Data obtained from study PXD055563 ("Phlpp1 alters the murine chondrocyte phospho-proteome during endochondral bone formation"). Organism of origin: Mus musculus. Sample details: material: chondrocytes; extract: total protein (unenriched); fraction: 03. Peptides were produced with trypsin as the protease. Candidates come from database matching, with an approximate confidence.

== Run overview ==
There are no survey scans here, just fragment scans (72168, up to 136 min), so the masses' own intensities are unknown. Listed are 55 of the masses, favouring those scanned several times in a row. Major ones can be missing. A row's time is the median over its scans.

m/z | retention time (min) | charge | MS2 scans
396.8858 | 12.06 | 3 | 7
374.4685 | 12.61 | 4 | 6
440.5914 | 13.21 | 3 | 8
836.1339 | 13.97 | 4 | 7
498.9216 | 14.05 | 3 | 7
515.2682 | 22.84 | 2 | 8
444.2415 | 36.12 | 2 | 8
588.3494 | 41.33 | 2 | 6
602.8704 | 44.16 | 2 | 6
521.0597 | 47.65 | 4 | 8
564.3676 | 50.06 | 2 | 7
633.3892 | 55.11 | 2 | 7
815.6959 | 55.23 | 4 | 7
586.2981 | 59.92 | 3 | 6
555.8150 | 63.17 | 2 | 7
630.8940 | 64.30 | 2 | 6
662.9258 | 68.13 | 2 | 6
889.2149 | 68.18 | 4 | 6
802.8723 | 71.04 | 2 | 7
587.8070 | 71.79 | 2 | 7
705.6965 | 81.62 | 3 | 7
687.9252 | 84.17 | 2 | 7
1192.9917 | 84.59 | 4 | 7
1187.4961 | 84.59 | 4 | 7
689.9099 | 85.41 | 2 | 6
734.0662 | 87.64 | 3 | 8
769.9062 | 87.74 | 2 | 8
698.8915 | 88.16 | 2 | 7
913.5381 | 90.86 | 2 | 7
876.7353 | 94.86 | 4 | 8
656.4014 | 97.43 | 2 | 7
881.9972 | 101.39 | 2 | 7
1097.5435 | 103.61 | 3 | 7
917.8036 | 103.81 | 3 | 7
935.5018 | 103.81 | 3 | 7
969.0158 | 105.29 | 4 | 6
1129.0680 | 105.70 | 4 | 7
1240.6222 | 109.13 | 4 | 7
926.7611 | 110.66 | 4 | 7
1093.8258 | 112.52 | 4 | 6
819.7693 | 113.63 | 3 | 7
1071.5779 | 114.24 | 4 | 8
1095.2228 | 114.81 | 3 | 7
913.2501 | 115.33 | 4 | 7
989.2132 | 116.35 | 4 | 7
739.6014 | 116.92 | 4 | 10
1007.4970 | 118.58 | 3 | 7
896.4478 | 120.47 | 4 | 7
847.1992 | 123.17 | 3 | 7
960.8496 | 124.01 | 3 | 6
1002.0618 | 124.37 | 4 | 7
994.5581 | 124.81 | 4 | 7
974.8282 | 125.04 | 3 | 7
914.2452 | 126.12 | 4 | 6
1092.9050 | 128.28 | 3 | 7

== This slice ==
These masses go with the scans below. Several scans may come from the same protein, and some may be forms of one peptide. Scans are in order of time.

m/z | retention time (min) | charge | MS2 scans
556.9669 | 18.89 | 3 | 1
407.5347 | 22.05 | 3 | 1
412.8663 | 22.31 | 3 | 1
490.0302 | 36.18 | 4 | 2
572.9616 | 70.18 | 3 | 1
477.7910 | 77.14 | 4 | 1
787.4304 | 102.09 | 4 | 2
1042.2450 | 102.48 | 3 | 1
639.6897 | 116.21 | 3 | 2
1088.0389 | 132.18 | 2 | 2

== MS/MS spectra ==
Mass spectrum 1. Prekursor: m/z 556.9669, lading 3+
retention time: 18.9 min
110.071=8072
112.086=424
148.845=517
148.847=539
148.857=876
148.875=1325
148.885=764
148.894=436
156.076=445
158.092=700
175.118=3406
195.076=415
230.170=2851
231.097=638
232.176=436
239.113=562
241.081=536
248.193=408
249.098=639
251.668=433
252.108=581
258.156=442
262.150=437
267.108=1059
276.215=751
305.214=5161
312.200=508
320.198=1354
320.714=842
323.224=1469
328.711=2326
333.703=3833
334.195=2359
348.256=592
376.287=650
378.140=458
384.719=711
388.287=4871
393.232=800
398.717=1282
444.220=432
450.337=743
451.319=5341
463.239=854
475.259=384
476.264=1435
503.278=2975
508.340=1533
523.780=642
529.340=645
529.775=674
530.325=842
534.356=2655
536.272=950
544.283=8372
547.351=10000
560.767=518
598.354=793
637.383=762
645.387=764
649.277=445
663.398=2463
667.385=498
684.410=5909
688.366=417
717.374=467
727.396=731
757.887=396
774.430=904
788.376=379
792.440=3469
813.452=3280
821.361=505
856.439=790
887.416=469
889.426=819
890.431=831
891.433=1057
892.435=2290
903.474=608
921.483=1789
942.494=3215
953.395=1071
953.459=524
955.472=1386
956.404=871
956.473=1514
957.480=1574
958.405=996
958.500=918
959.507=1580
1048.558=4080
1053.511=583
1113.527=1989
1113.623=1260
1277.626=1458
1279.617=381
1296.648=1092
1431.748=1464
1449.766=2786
Assignment: K[TMTpro]NHEEEM[Oxidation]K[TMTpro]
P(correct): 0.80
Alternatives: [TMTpro]-KNHEEEM[Oxidation]K[TMTpro] (0.05)
The site of the modification is ambiguous.
Source protein: Keratin, type I cytoskeletal 10 (KRT10, P13645, Homo sapiens) (or a close relative), a common contaminant
Marked peaks (best match):
- 547.351: b2+
- 110.071: H immonium
- 684.410: b3+
- 451.319: y1+
- 305.214: cleaved tag
- 333.703: b3-H2O++
- 792.440: y4-CH4SO+
- 813.452: b4+
- 942.494: b5+
- 534.356: y2-CH4SO+
- 663.398: y3-CH4SO+
- 334.195: b3-NH3++
- 921.483: y5-CH4SO+
- 398.717: b4-NH3++
- 536.272: b6++
- 463.239: b5-NH3++
- 530.325: b2-NH3+
- 598.354: y2+
- 856.439: y4+
- 727.396: y3+
- 529.340: b2-H2O+
- 667.385: b3-NH3+

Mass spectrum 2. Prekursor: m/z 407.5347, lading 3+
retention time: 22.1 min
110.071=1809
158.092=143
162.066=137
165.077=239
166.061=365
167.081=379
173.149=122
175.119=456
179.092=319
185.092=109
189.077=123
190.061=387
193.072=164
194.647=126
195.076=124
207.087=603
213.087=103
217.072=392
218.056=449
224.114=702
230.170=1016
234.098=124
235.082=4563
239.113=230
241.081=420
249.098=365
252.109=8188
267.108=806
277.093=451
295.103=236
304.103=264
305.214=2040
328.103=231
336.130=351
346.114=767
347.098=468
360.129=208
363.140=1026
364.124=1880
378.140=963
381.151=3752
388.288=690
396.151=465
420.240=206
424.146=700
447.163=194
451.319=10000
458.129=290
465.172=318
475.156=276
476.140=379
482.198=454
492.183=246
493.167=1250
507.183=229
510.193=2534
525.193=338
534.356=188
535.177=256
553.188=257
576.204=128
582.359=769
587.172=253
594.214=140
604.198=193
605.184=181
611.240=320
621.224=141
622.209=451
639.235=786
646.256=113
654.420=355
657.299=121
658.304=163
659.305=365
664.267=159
Assignment: NHEEEMK[TMTpro]
P(correct): 0.98
Source protein: Keratin, type I cytoskeletal 10 (KRT10, P13645, Homo sapiens) (or a close relative), a common contaminant
Marked peaks:
- 451.319: y1+
- 252.109: b2+
- 235.082: b2-NH3+
- 381.151: b3+
- 510.193: b4+
- 305.214: cleaved tag
- 364.124: b3-NH3+
- 110.071: H immonium
- 493.167: b4-NH3+
- 363.140: b3-H2O+
- 378.140: int(HEE-H2O)
- 267.108: int(HE)
- 639.235: b5+
- 582.359: y2+
- 224.114: a2+
- 396.151: int(HEE)
- 482.198: a4+
- 622.209: b5-NH3+
- 249.098: int(HE-H2O)
- 525.193: int(HEEE)
- 611.240: a5+
- 492.183: b4-H2O+
- 239.113: int(HE-CO)
- 621.224: b5-H2O+
- 234.098: b2-H2O+

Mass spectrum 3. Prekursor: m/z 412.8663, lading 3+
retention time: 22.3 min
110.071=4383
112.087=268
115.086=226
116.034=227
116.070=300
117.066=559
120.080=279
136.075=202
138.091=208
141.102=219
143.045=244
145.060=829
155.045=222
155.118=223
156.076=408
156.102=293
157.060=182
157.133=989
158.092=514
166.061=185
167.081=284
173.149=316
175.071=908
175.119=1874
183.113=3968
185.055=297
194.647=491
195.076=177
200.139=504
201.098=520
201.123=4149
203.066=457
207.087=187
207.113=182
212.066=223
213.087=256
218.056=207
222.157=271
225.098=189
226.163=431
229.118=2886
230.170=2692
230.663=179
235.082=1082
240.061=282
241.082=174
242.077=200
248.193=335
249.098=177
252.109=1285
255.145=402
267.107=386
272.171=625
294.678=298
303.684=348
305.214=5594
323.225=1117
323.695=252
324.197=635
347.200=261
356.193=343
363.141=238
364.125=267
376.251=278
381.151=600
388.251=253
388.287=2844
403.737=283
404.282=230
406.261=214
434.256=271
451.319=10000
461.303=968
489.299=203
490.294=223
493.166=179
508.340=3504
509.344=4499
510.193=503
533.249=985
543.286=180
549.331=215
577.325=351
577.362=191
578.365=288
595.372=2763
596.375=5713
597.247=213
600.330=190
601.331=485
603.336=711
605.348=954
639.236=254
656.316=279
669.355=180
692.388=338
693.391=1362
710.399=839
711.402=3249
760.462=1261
Compared with scan 2, this peptide measures about 15.99 Da heavier. Recurring here: that scan's b2+, b3+, b4+, b5+ and y1+.
Assignment: NHEEEM[Oxidation]K[TMTpro]
P(correct): 0.98
Source protein: Keratin, type I cytoskeletal 10 (KRT10, P13645, Homo sapiens) (or a close relative), a common contaminant
Marked peaks:
- 451.319: y1+
- 305.214: cleaved tag
- 110.071: H immonium
- 252.109: b2+
- 235.082: b2-NH3+
- 381.151: b3+
- 510.193: b4+
- 226.163: y1++
- 364.125: b3-NH3+
- 639.236: b5+
- 363.141: b3-H2O+
- 493.166: b4-NH3+

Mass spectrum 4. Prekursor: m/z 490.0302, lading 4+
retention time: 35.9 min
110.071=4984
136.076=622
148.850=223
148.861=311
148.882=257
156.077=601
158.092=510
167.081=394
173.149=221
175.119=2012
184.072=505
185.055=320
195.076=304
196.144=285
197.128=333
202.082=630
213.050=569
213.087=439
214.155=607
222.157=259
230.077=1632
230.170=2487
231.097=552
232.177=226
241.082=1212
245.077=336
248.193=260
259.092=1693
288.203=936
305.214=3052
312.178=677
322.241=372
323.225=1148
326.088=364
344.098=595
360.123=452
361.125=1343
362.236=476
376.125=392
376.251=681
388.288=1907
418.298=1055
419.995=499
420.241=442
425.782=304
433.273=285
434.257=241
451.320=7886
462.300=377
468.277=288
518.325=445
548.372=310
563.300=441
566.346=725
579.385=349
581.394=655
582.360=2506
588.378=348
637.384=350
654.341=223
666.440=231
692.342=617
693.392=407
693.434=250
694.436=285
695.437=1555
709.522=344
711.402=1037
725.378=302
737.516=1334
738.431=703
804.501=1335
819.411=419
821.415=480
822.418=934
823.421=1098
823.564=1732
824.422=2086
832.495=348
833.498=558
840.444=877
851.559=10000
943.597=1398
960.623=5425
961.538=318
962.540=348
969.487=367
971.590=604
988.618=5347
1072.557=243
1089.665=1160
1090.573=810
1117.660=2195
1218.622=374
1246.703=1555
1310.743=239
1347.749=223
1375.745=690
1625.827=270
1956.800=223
Against scan 2, this peptide measures about 736.51 Da heavier. Shared peaks include that scan's y1+ and y2+. Shifted by that mass: that scan's b2+ to 988.618 (b3+ here), b3+ to 1117.660 (b4+ here), b4+ to 1246.703 (b5+ here), b5+ to 1375.745 (b6+ here).
Assignment: [TMTpro]-K[TMTpro]NHEEEMK[TMTpro]
P(correct): 0.99
Source protein: Keratin, type I cytoskeletal 10 (KRT10, P13645, Homo sapiens) (or a close relative), a common contaminant
Marked peaks:
- 851.559: b2+
- 451.320: y1+
- 960.623: a3+
- 988.618: b3+
- 110.071: H immonium
- 305.214: cleaved tag
- 582.360: y2+
- 1117.660: b4+
- 823.564: a2+
- 259.092: int(EE)
- 1246.703: b5+
- 737.516: b1+
- 241.082: int(EE-H2O)
- 1089.665: a4+
- 823.421: y4-NH3+
- 711.402: y3+
- 840.444: y4+
- 1375.745: b6+
- 971.590: b3-NH3+
- 231.097: int(EE-CO)
- 693.392: y3-H2O+
- 969.487: y5+
- 709.522: a1+
- 1347.749: a6+

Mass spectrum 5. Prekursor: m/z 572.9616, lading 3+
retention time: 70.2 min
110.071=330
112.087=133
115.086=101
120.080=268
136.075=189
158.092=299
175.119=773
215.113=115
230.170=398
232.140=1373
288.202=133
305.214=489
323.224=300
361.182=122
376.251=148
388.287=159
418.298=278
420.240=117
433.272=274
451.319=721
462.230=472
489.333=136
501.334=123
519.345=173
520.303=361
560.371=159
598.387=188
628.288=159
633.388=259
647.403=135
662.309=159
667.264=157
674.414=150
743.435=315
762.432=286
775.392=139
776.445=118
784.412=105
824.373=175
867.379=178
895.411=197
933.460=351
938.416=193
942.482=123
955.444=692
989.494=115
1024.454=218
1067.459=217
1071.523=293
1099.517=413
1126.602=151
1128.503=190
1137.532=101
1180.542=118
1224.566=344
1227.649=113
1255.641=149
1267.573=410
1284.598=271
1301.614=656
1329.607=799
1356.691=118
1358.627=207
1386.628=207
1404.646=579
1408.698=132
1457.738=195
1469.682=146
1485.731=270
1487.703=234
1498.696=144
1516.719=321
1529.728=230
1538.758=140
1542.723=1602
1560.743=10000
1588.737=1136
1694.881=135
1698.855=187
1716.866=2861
Assignment: [TMTpro]-QSLEASLAETEGR with a sodium ion in place of a proton (+21.982 Da); the site is not settled
P(correct): 0.90
Source protein: Keratin, type I cytoskeletal 10 (KRT10, P13645, Homo sapiens) (or a close relative), a common contaminant
Marked peaks:
- 1716.866: precursor+
- 232.140: y2+
- 175.119: y1+
- 305.214: cleaved tag
- 462.230: y4+
- 1267.573: y12-NH3+
- 520.303: b2+
- 933.460: y9+
- 158.092: y1-NH3+
- 433.272: b1+
- 1284.598: y12+
- 1485.731: b11+
- 633.388: b3+
- 1067.459: y10-NH3+
- 1457.738: a11+
- 662.309: y6+
- 1126.602: b8+
- 1255.641: b9+
- 775.392: y7+
- 112.087: R-NH3 immonium
- 942.482: b6+
- 361.182: y3+
- 1180.542: y11-NH3+
- 1356.691: b10+
- 215.113: y2-NH3+
- 1227.649: a9+
- 784.412: b4+

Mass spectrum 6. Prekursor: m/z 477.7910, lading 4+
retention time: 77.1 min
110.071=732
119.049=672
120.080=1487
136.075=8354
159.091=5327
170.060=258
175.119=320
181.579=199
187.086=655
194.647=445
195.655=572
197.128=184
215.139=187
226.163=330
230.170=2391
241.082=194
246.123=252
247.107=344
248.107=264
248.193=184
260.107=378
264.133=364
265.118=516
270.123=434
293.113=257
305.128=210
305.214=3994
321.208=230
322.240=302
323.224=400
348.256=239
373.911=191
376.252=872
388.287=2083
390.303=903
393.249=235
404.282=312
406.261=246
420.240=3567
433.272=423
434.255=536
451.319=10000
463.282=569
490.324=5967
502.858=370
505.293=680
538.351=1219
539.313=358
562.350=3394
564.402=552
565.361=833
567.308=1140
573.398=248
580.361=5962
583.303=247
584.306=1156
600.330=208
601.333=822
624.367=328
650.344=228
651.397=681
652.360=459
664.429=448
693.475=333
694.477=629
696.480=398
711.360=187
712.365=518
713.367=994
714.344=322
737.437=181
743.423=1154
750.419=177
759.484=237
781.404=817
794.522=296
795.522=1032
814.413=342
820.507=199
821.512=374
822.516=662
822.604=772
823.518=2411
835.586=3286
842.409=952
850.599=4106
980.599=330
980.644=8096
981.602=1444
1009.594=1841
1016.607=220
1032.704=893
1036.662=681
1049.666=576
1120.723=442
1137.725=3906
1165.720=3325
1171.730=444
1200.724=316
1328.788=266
Assignment: [TMTpro]-IK[TMTpro]EWYEK[TMTpro]
P(correct): 0.95
Source protein: Keratin, type I cytoskeletal 10 (KRT10, P13645, Homo sapiens) (or a close relative), a common contaminant
Marked peaks:
- 451.319: y1+
- 136.075: Y immonium
- 490.324: b3++
- 580.361: y2+
- 159.091: W immonium
- 850.599: b2+
- 305.214: cleaved tag
- 1137.725: a4+
- 562.350: y2-H2O+
- 1165.720: b4+
- 743.423: y3+
- 390.303: a1+
- 822.604: a2+
- 265.118: int(YE-CO)
- 226.163: y1++
- 1328.788: b5+
- 293.113: int(YE)

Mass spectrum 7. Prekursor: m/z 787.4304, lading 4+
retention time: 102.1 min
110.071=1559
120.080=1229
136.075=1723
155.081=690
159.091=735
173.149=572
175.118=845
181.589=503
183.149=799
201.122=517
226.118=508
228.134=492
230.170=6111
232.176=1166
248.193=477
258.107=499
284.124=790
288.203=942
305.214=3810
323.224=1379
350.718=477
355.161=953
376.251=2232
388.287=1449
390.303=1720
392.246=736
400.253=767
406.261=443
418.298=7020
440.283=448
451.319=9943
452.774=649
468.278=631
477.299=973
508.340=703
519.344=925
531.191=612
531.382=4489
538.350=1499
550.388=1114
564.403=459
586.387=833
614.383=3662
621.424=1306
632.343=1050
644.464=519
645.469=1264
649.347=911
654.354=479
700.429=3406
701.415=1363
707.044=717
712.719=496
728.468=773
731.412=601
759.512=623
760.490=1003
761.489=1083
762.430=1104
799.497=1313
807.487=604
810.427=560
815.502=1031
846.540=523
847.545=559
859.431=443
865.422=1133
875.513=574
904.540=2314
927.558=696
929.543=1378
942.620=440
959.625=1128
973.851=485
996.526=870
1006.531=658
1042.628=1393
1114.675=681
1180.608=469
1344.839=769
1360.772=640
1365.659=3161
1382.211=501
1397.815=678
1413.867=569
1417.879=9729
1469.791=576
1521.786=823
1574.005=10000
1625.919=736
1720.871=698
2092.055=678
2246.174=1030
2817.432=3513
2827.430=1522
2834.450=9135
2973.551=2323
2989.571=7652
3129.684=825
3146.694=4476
Assignment: [TMTpro]-SK[TMTpro]ELTTEIDNNIEQISSYK[TMTpro], carrying a sodium ion in place of a proton (+21.982 Da) at an undetermined site
P(correct): 0.40
Source protein: Keratin, type I cytoskeletal 10 (KRT10, P13645, Homo sapiens) (or a close relative), a common contaminant, if the peptide is right
Marked peaks:
- 451.319: y1+
- 3146.694: precursor+
- 305.214: cleaved tag
- 614.383: y2+
- 136.075: Y immonium
- 701.415: y3+
- 2246.174: b14+
- 477.299: b3++
- 1521.786: y10+
- 1625.919: b9+
- 392.246: b1+
- 1397.815: b7+
- 1180.608: y7+

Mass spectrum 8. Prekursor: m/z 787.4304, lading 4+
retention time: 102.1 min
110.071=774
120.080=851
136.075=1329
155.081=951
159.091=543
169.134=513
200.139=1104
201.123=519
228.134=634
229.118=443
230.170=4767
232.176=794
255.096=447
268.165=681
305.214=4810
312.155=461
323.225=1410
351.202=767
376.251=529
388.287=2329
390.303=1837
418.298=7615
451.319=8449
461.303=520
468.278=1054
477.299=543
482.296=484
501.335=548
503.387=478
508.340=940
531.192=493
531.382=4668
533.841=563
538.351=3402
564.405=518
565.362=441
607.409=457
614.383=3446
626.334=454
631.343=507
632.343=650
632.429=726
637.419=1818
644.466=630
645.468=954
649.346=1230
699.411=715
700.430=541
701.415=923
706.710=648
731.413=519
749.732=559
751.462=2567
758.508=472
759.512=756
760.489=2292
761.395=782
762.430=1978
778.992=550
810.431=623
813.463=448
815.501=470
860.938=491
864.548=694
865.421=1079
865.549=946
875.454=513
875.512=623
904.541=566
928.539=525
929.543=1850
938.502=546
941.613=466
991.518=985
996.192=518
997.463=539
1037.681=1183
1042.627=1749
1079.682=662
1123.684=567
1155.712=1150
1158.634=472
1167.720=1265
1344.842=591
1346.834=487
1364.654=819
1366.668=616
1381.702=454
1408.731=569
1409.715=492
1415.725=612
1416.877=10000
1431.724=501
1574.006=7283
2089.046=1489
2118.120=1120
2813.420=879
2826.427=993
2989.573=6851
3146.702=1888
Assignment: unidentified

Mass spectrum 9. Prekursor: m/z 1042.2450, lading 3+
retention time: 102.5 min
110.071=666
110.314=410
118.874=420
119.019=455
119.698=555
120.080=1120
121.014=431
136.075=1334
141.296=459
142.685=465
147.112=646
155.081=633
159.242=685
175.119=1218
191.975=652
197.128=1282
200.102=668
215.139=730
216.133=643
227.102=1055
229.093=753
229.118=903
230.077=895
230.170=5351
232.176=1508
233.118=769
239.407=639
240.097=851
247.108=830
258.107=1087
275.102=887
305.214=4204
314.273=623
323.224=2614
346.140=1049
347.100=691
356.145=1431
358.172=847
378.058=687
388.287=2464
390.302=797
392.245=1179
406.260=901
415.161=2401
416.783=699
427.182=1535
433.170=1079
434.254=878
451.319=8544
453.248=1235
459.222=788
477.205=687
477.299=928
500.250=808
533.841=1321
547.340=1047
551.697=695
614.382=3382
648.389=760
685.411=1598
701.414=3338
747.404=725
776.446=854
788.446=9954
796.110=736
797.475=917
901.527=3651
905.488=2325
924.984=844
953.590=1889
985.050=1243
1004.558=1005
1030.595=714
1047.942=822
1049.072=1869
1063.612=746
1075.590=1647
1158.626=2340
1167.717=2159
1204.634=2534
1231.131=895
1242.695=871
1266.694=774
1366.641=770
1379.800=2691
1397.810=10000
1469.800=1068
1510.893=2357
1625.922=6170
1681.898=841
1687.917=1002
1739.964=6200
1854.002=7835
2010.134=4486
Assignment: [TMTpro]-SK[TMTpro]ELTTEIDNNIEQISSYK[TMTpro]
P(correct): 0.99
Source protein: Keratin, type I cytoskeletal 10 (KRT10, P13645, Homo sapiens) (or a close relative), a common contaminant
Marked peaks:
- 1397.810: b7+
- 788.446: y4+
- 451.319: y1+
- 1854.002: b11+
- 1739.964: b10+
- 1625.922: b9+
- 305.214: cleaved tag
- 901.527: y5+
- 614.382: y2+
- 701.414: y3+
- 1379.800: b7-H2O+
- 1510.893: b8+
- 1158.626: y7+
- 1167.717: b5+
- 953.590: b3+
- 136.075: Y immonium
- 533.841: b4++
- 197.128: int(LT-H2O)
- 392.245: b1+
- 258.107: int(EQ)
- 477.299: b3++
- 229.118: int(ID)
- 230.077: int(DN)
- 240.097: int(EQ-H2O)
- 229.093: int(NN)
- 215.139: int(LT)

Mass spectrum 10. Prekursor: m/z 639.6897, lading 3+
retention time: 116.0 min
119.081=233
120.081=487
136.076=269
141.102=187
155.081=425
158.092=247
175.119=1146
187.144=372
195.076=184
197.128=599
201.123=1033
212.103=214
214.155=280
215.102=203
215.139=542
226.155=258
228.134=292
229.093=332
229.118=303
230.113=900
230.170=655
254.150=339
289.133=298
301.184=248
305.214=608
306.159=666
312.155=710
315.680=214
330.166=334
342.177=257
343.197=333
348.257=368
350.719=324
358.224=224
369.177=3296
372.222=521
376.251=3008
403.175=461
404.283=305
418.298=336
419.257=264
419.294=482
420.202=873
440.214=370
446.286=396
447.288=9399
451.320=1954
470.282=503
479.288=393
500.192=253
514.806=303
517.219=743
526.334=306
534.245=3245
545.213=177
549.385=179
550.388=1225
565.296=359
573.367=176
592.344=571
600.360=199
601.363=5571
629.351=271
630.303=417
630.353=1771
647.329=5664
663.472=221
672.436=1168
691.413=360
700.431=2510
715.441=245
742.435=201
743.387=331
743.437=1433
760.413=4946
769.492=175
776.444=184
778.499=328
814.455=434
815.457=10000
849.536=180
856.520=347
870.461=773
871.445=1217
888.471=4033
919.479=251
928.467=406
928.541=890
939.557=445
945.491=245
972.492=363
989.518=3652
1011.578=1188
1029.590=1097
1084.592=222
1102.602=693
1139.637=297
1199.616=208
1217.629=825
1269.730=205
Assignment: [TMTpro]-AAPGVDLTQLLNNMR
P(correct): 0.99
Source protein: Keratin, type I cytoskeletal 10 (KRT10, P13645, Homo sapiens) (or a close relative), a common contaminant
Marked peaks:
- 815.457: b6+
- 447.288: b2+
- 647.329: y5+
- 601.363: b4+
- 760.413: y6+
- 888.471: y7+
- 989.518: y8+
- 369.177: int(PGVD)
- 534.245: y4+
- 376.251: b1+
- 700.431: b5+
- 871.445: y7-NH3+
- 1011.578: b8-H2O+
- 672.436: a5+
- 175.119: y1+
- 1029.590: b8+
- 201.123: int(DL-CO)
- 230.113: int(TQ)
- 928.541: b7+
- 420.202: y3+
- 1217.629: y10+
- 517.219: y4-NH3+
- 312.155: int(DLT-H2O)
- 1102.602: y9+
- 306.159: y2+
- 305.214: cleaved tag
- 197.128: int(LT-H2O)
- 215.139: int(LT)
- 419.294: a2+
- 403.175: y3-NH3+
- 155.081: int(PG)
- 630.303: y5-NH3+
- 187.144: int(LT-CO)
- 348.257: a1+
- 972.492: y8-NH3+
- 254.150: int(PGV)
- 330.166: int(DLT)
- 343.197: int(LTQ)
- 229.093: int(NN)
- 743.387: y6-NH3+
- 526.334: b3-H2O+
- 229.118: int(DL)
- 289.133: y2-NH3+
- 1139.637: b9-H2O+
- 228.134: int(LN)
- 342.177: int(LNN)
- 158.092: y1-NH3+
- 1084.592: y9-H2O+
- 212.103: int(TQ-H2O)
- 1199.616: y10-H2O+
- 215.102: int(VD)
- 573.367: a4+

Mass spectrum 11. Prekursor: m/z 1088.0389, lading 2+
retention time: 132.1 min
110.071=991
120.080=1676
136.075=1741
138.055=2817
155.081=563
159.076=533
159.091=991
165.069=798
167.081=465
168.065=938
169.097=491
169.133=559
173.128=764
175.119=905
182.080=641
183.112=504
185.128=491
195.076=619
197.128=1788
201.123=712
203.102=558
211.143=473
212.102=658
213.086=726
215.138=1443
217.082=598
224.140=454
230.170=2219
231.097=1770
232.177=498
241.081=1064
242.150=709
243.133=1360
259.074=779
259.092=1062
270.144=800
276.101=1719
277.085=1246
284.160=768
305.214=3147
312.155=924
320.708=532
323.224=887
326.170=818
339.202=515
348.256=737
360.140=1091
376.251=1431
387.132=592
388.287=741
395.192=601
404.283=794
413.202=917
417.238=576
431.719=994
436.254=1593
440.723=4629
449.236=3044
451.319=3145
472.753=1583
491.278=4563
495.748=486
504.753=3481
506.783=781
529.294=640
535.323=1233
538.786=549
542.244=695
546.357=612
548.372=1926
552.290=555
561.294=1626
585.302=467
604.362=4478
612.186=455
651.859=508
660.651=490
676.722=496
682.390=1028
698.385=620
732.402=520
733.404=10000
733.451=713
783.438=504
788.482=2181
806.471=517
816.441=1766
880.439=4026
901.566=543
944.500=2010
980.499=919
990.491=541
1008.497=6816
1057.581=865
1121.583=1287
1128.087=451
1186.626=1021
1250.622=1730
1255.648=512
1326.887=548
Assignment: [TMTpro]-ADLEM[Oxidation]QIESLTEELAY
P(correct): 0.99
Source protein: Keratin, type I cytoskeletal 10 (KRT10, P13645, Homo sapiens) (or a close relative), a common contaminant
Marked peaks:
- 733.404: b4+
- 1008.497: b6+
- 491.278: b2+
- 604.362: b3+
- 880.439: b5+
- 305.214: cleaved tag
- 944.500: b6-CH4SO+
- 816.441: b5-CH4SO+
- 136.075: Y immonium
- 1250.622: b8+
- 376.251: b1+
- 1121.583: b7+
- 360.140: int(TEE)
- 1186.626: b8-CH4SO+
- 980.499: a6+
- 1057.581: b7-CH4SO+
- 348.256: a1+
- 182.080: y1+
- 990.491: b6-H2O+

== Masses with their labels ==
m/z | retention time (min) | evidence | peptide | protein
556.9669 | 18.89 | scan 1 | K[TMTpro]NHEEEM[Oxidation]K[TMTpro] (site uncertain) | KRT10 of Homo sapiens (or a close relative), a contaminant
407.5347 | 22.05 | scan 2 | NHEEEMK[TMTpro] | KRT10 of Homo sapiens (or a close relative), a contaminant
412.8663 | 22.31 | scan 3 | NHEEEM[Oxidation]K[TMTpro] | KRT10 of Homo sapiens (or a close relative), a contaminant
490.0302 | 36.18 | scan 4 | [TMTpro]-K[TMTpro]NHEEEMK[TMTpro] | KRT10 of Homo sapiens (or a close relative), a contaminant
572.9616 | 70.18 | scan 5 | [TMTpro]-QSLEASLAETEGR plus a sodium ion in place of a proton (+21.982 Da), site not determined | KRT10 of Homo sapiens (or a close relative), a contaminant
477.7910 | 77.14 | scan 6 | [TMTpro]-IK[TMTpro]EWYEK[TMTpro] | KRT10 of Homo sapiens (or a close relative), a contaminant
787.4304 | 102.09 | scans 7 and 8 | [TMTpro]-SK[TMTpro]ELTTEIDNNIEQISSYK[TMTpro] with a sodium ion in place of a proton (+21.982 Da) (unlocalised) (only a guess) | KRT10 of Homo sapiens (or a close relative), a contaminant, if the peptide is right
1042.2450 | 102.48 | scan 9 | [TMTpro]-SK[TMTpro]ELTTEIDNNIEQISSYK[TMTpro] | KRT10 of Homo sapiens (or a close relative), a contaminant
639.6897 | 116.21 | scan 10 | [TMTpro]-AAPGVDLTQLLNNMR | KRT10 of Homo sapiens (or a close relative), a contaminant
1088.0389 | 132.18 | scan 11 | [TMTpro]-ADLEM[Oxidation]QIESLTEELAY | KRT10 of Homo sapiens (or a close relative), a contaminant

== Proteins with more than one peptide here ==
- Scans 1, 2, 3, 4, 5, 6, 9, 10 and 11: 7 peptides of Keratin, type I cytoskeletal 10 (KRT10, P13645, Homo sapiens), a common contaminant. These scans cover residues 178-184, 267-282, 285-292, 308-322, 344-362 and 387-399 of its 584 residues. 2 of the peptides could also come from a close relative. Scan 7 may belong here too.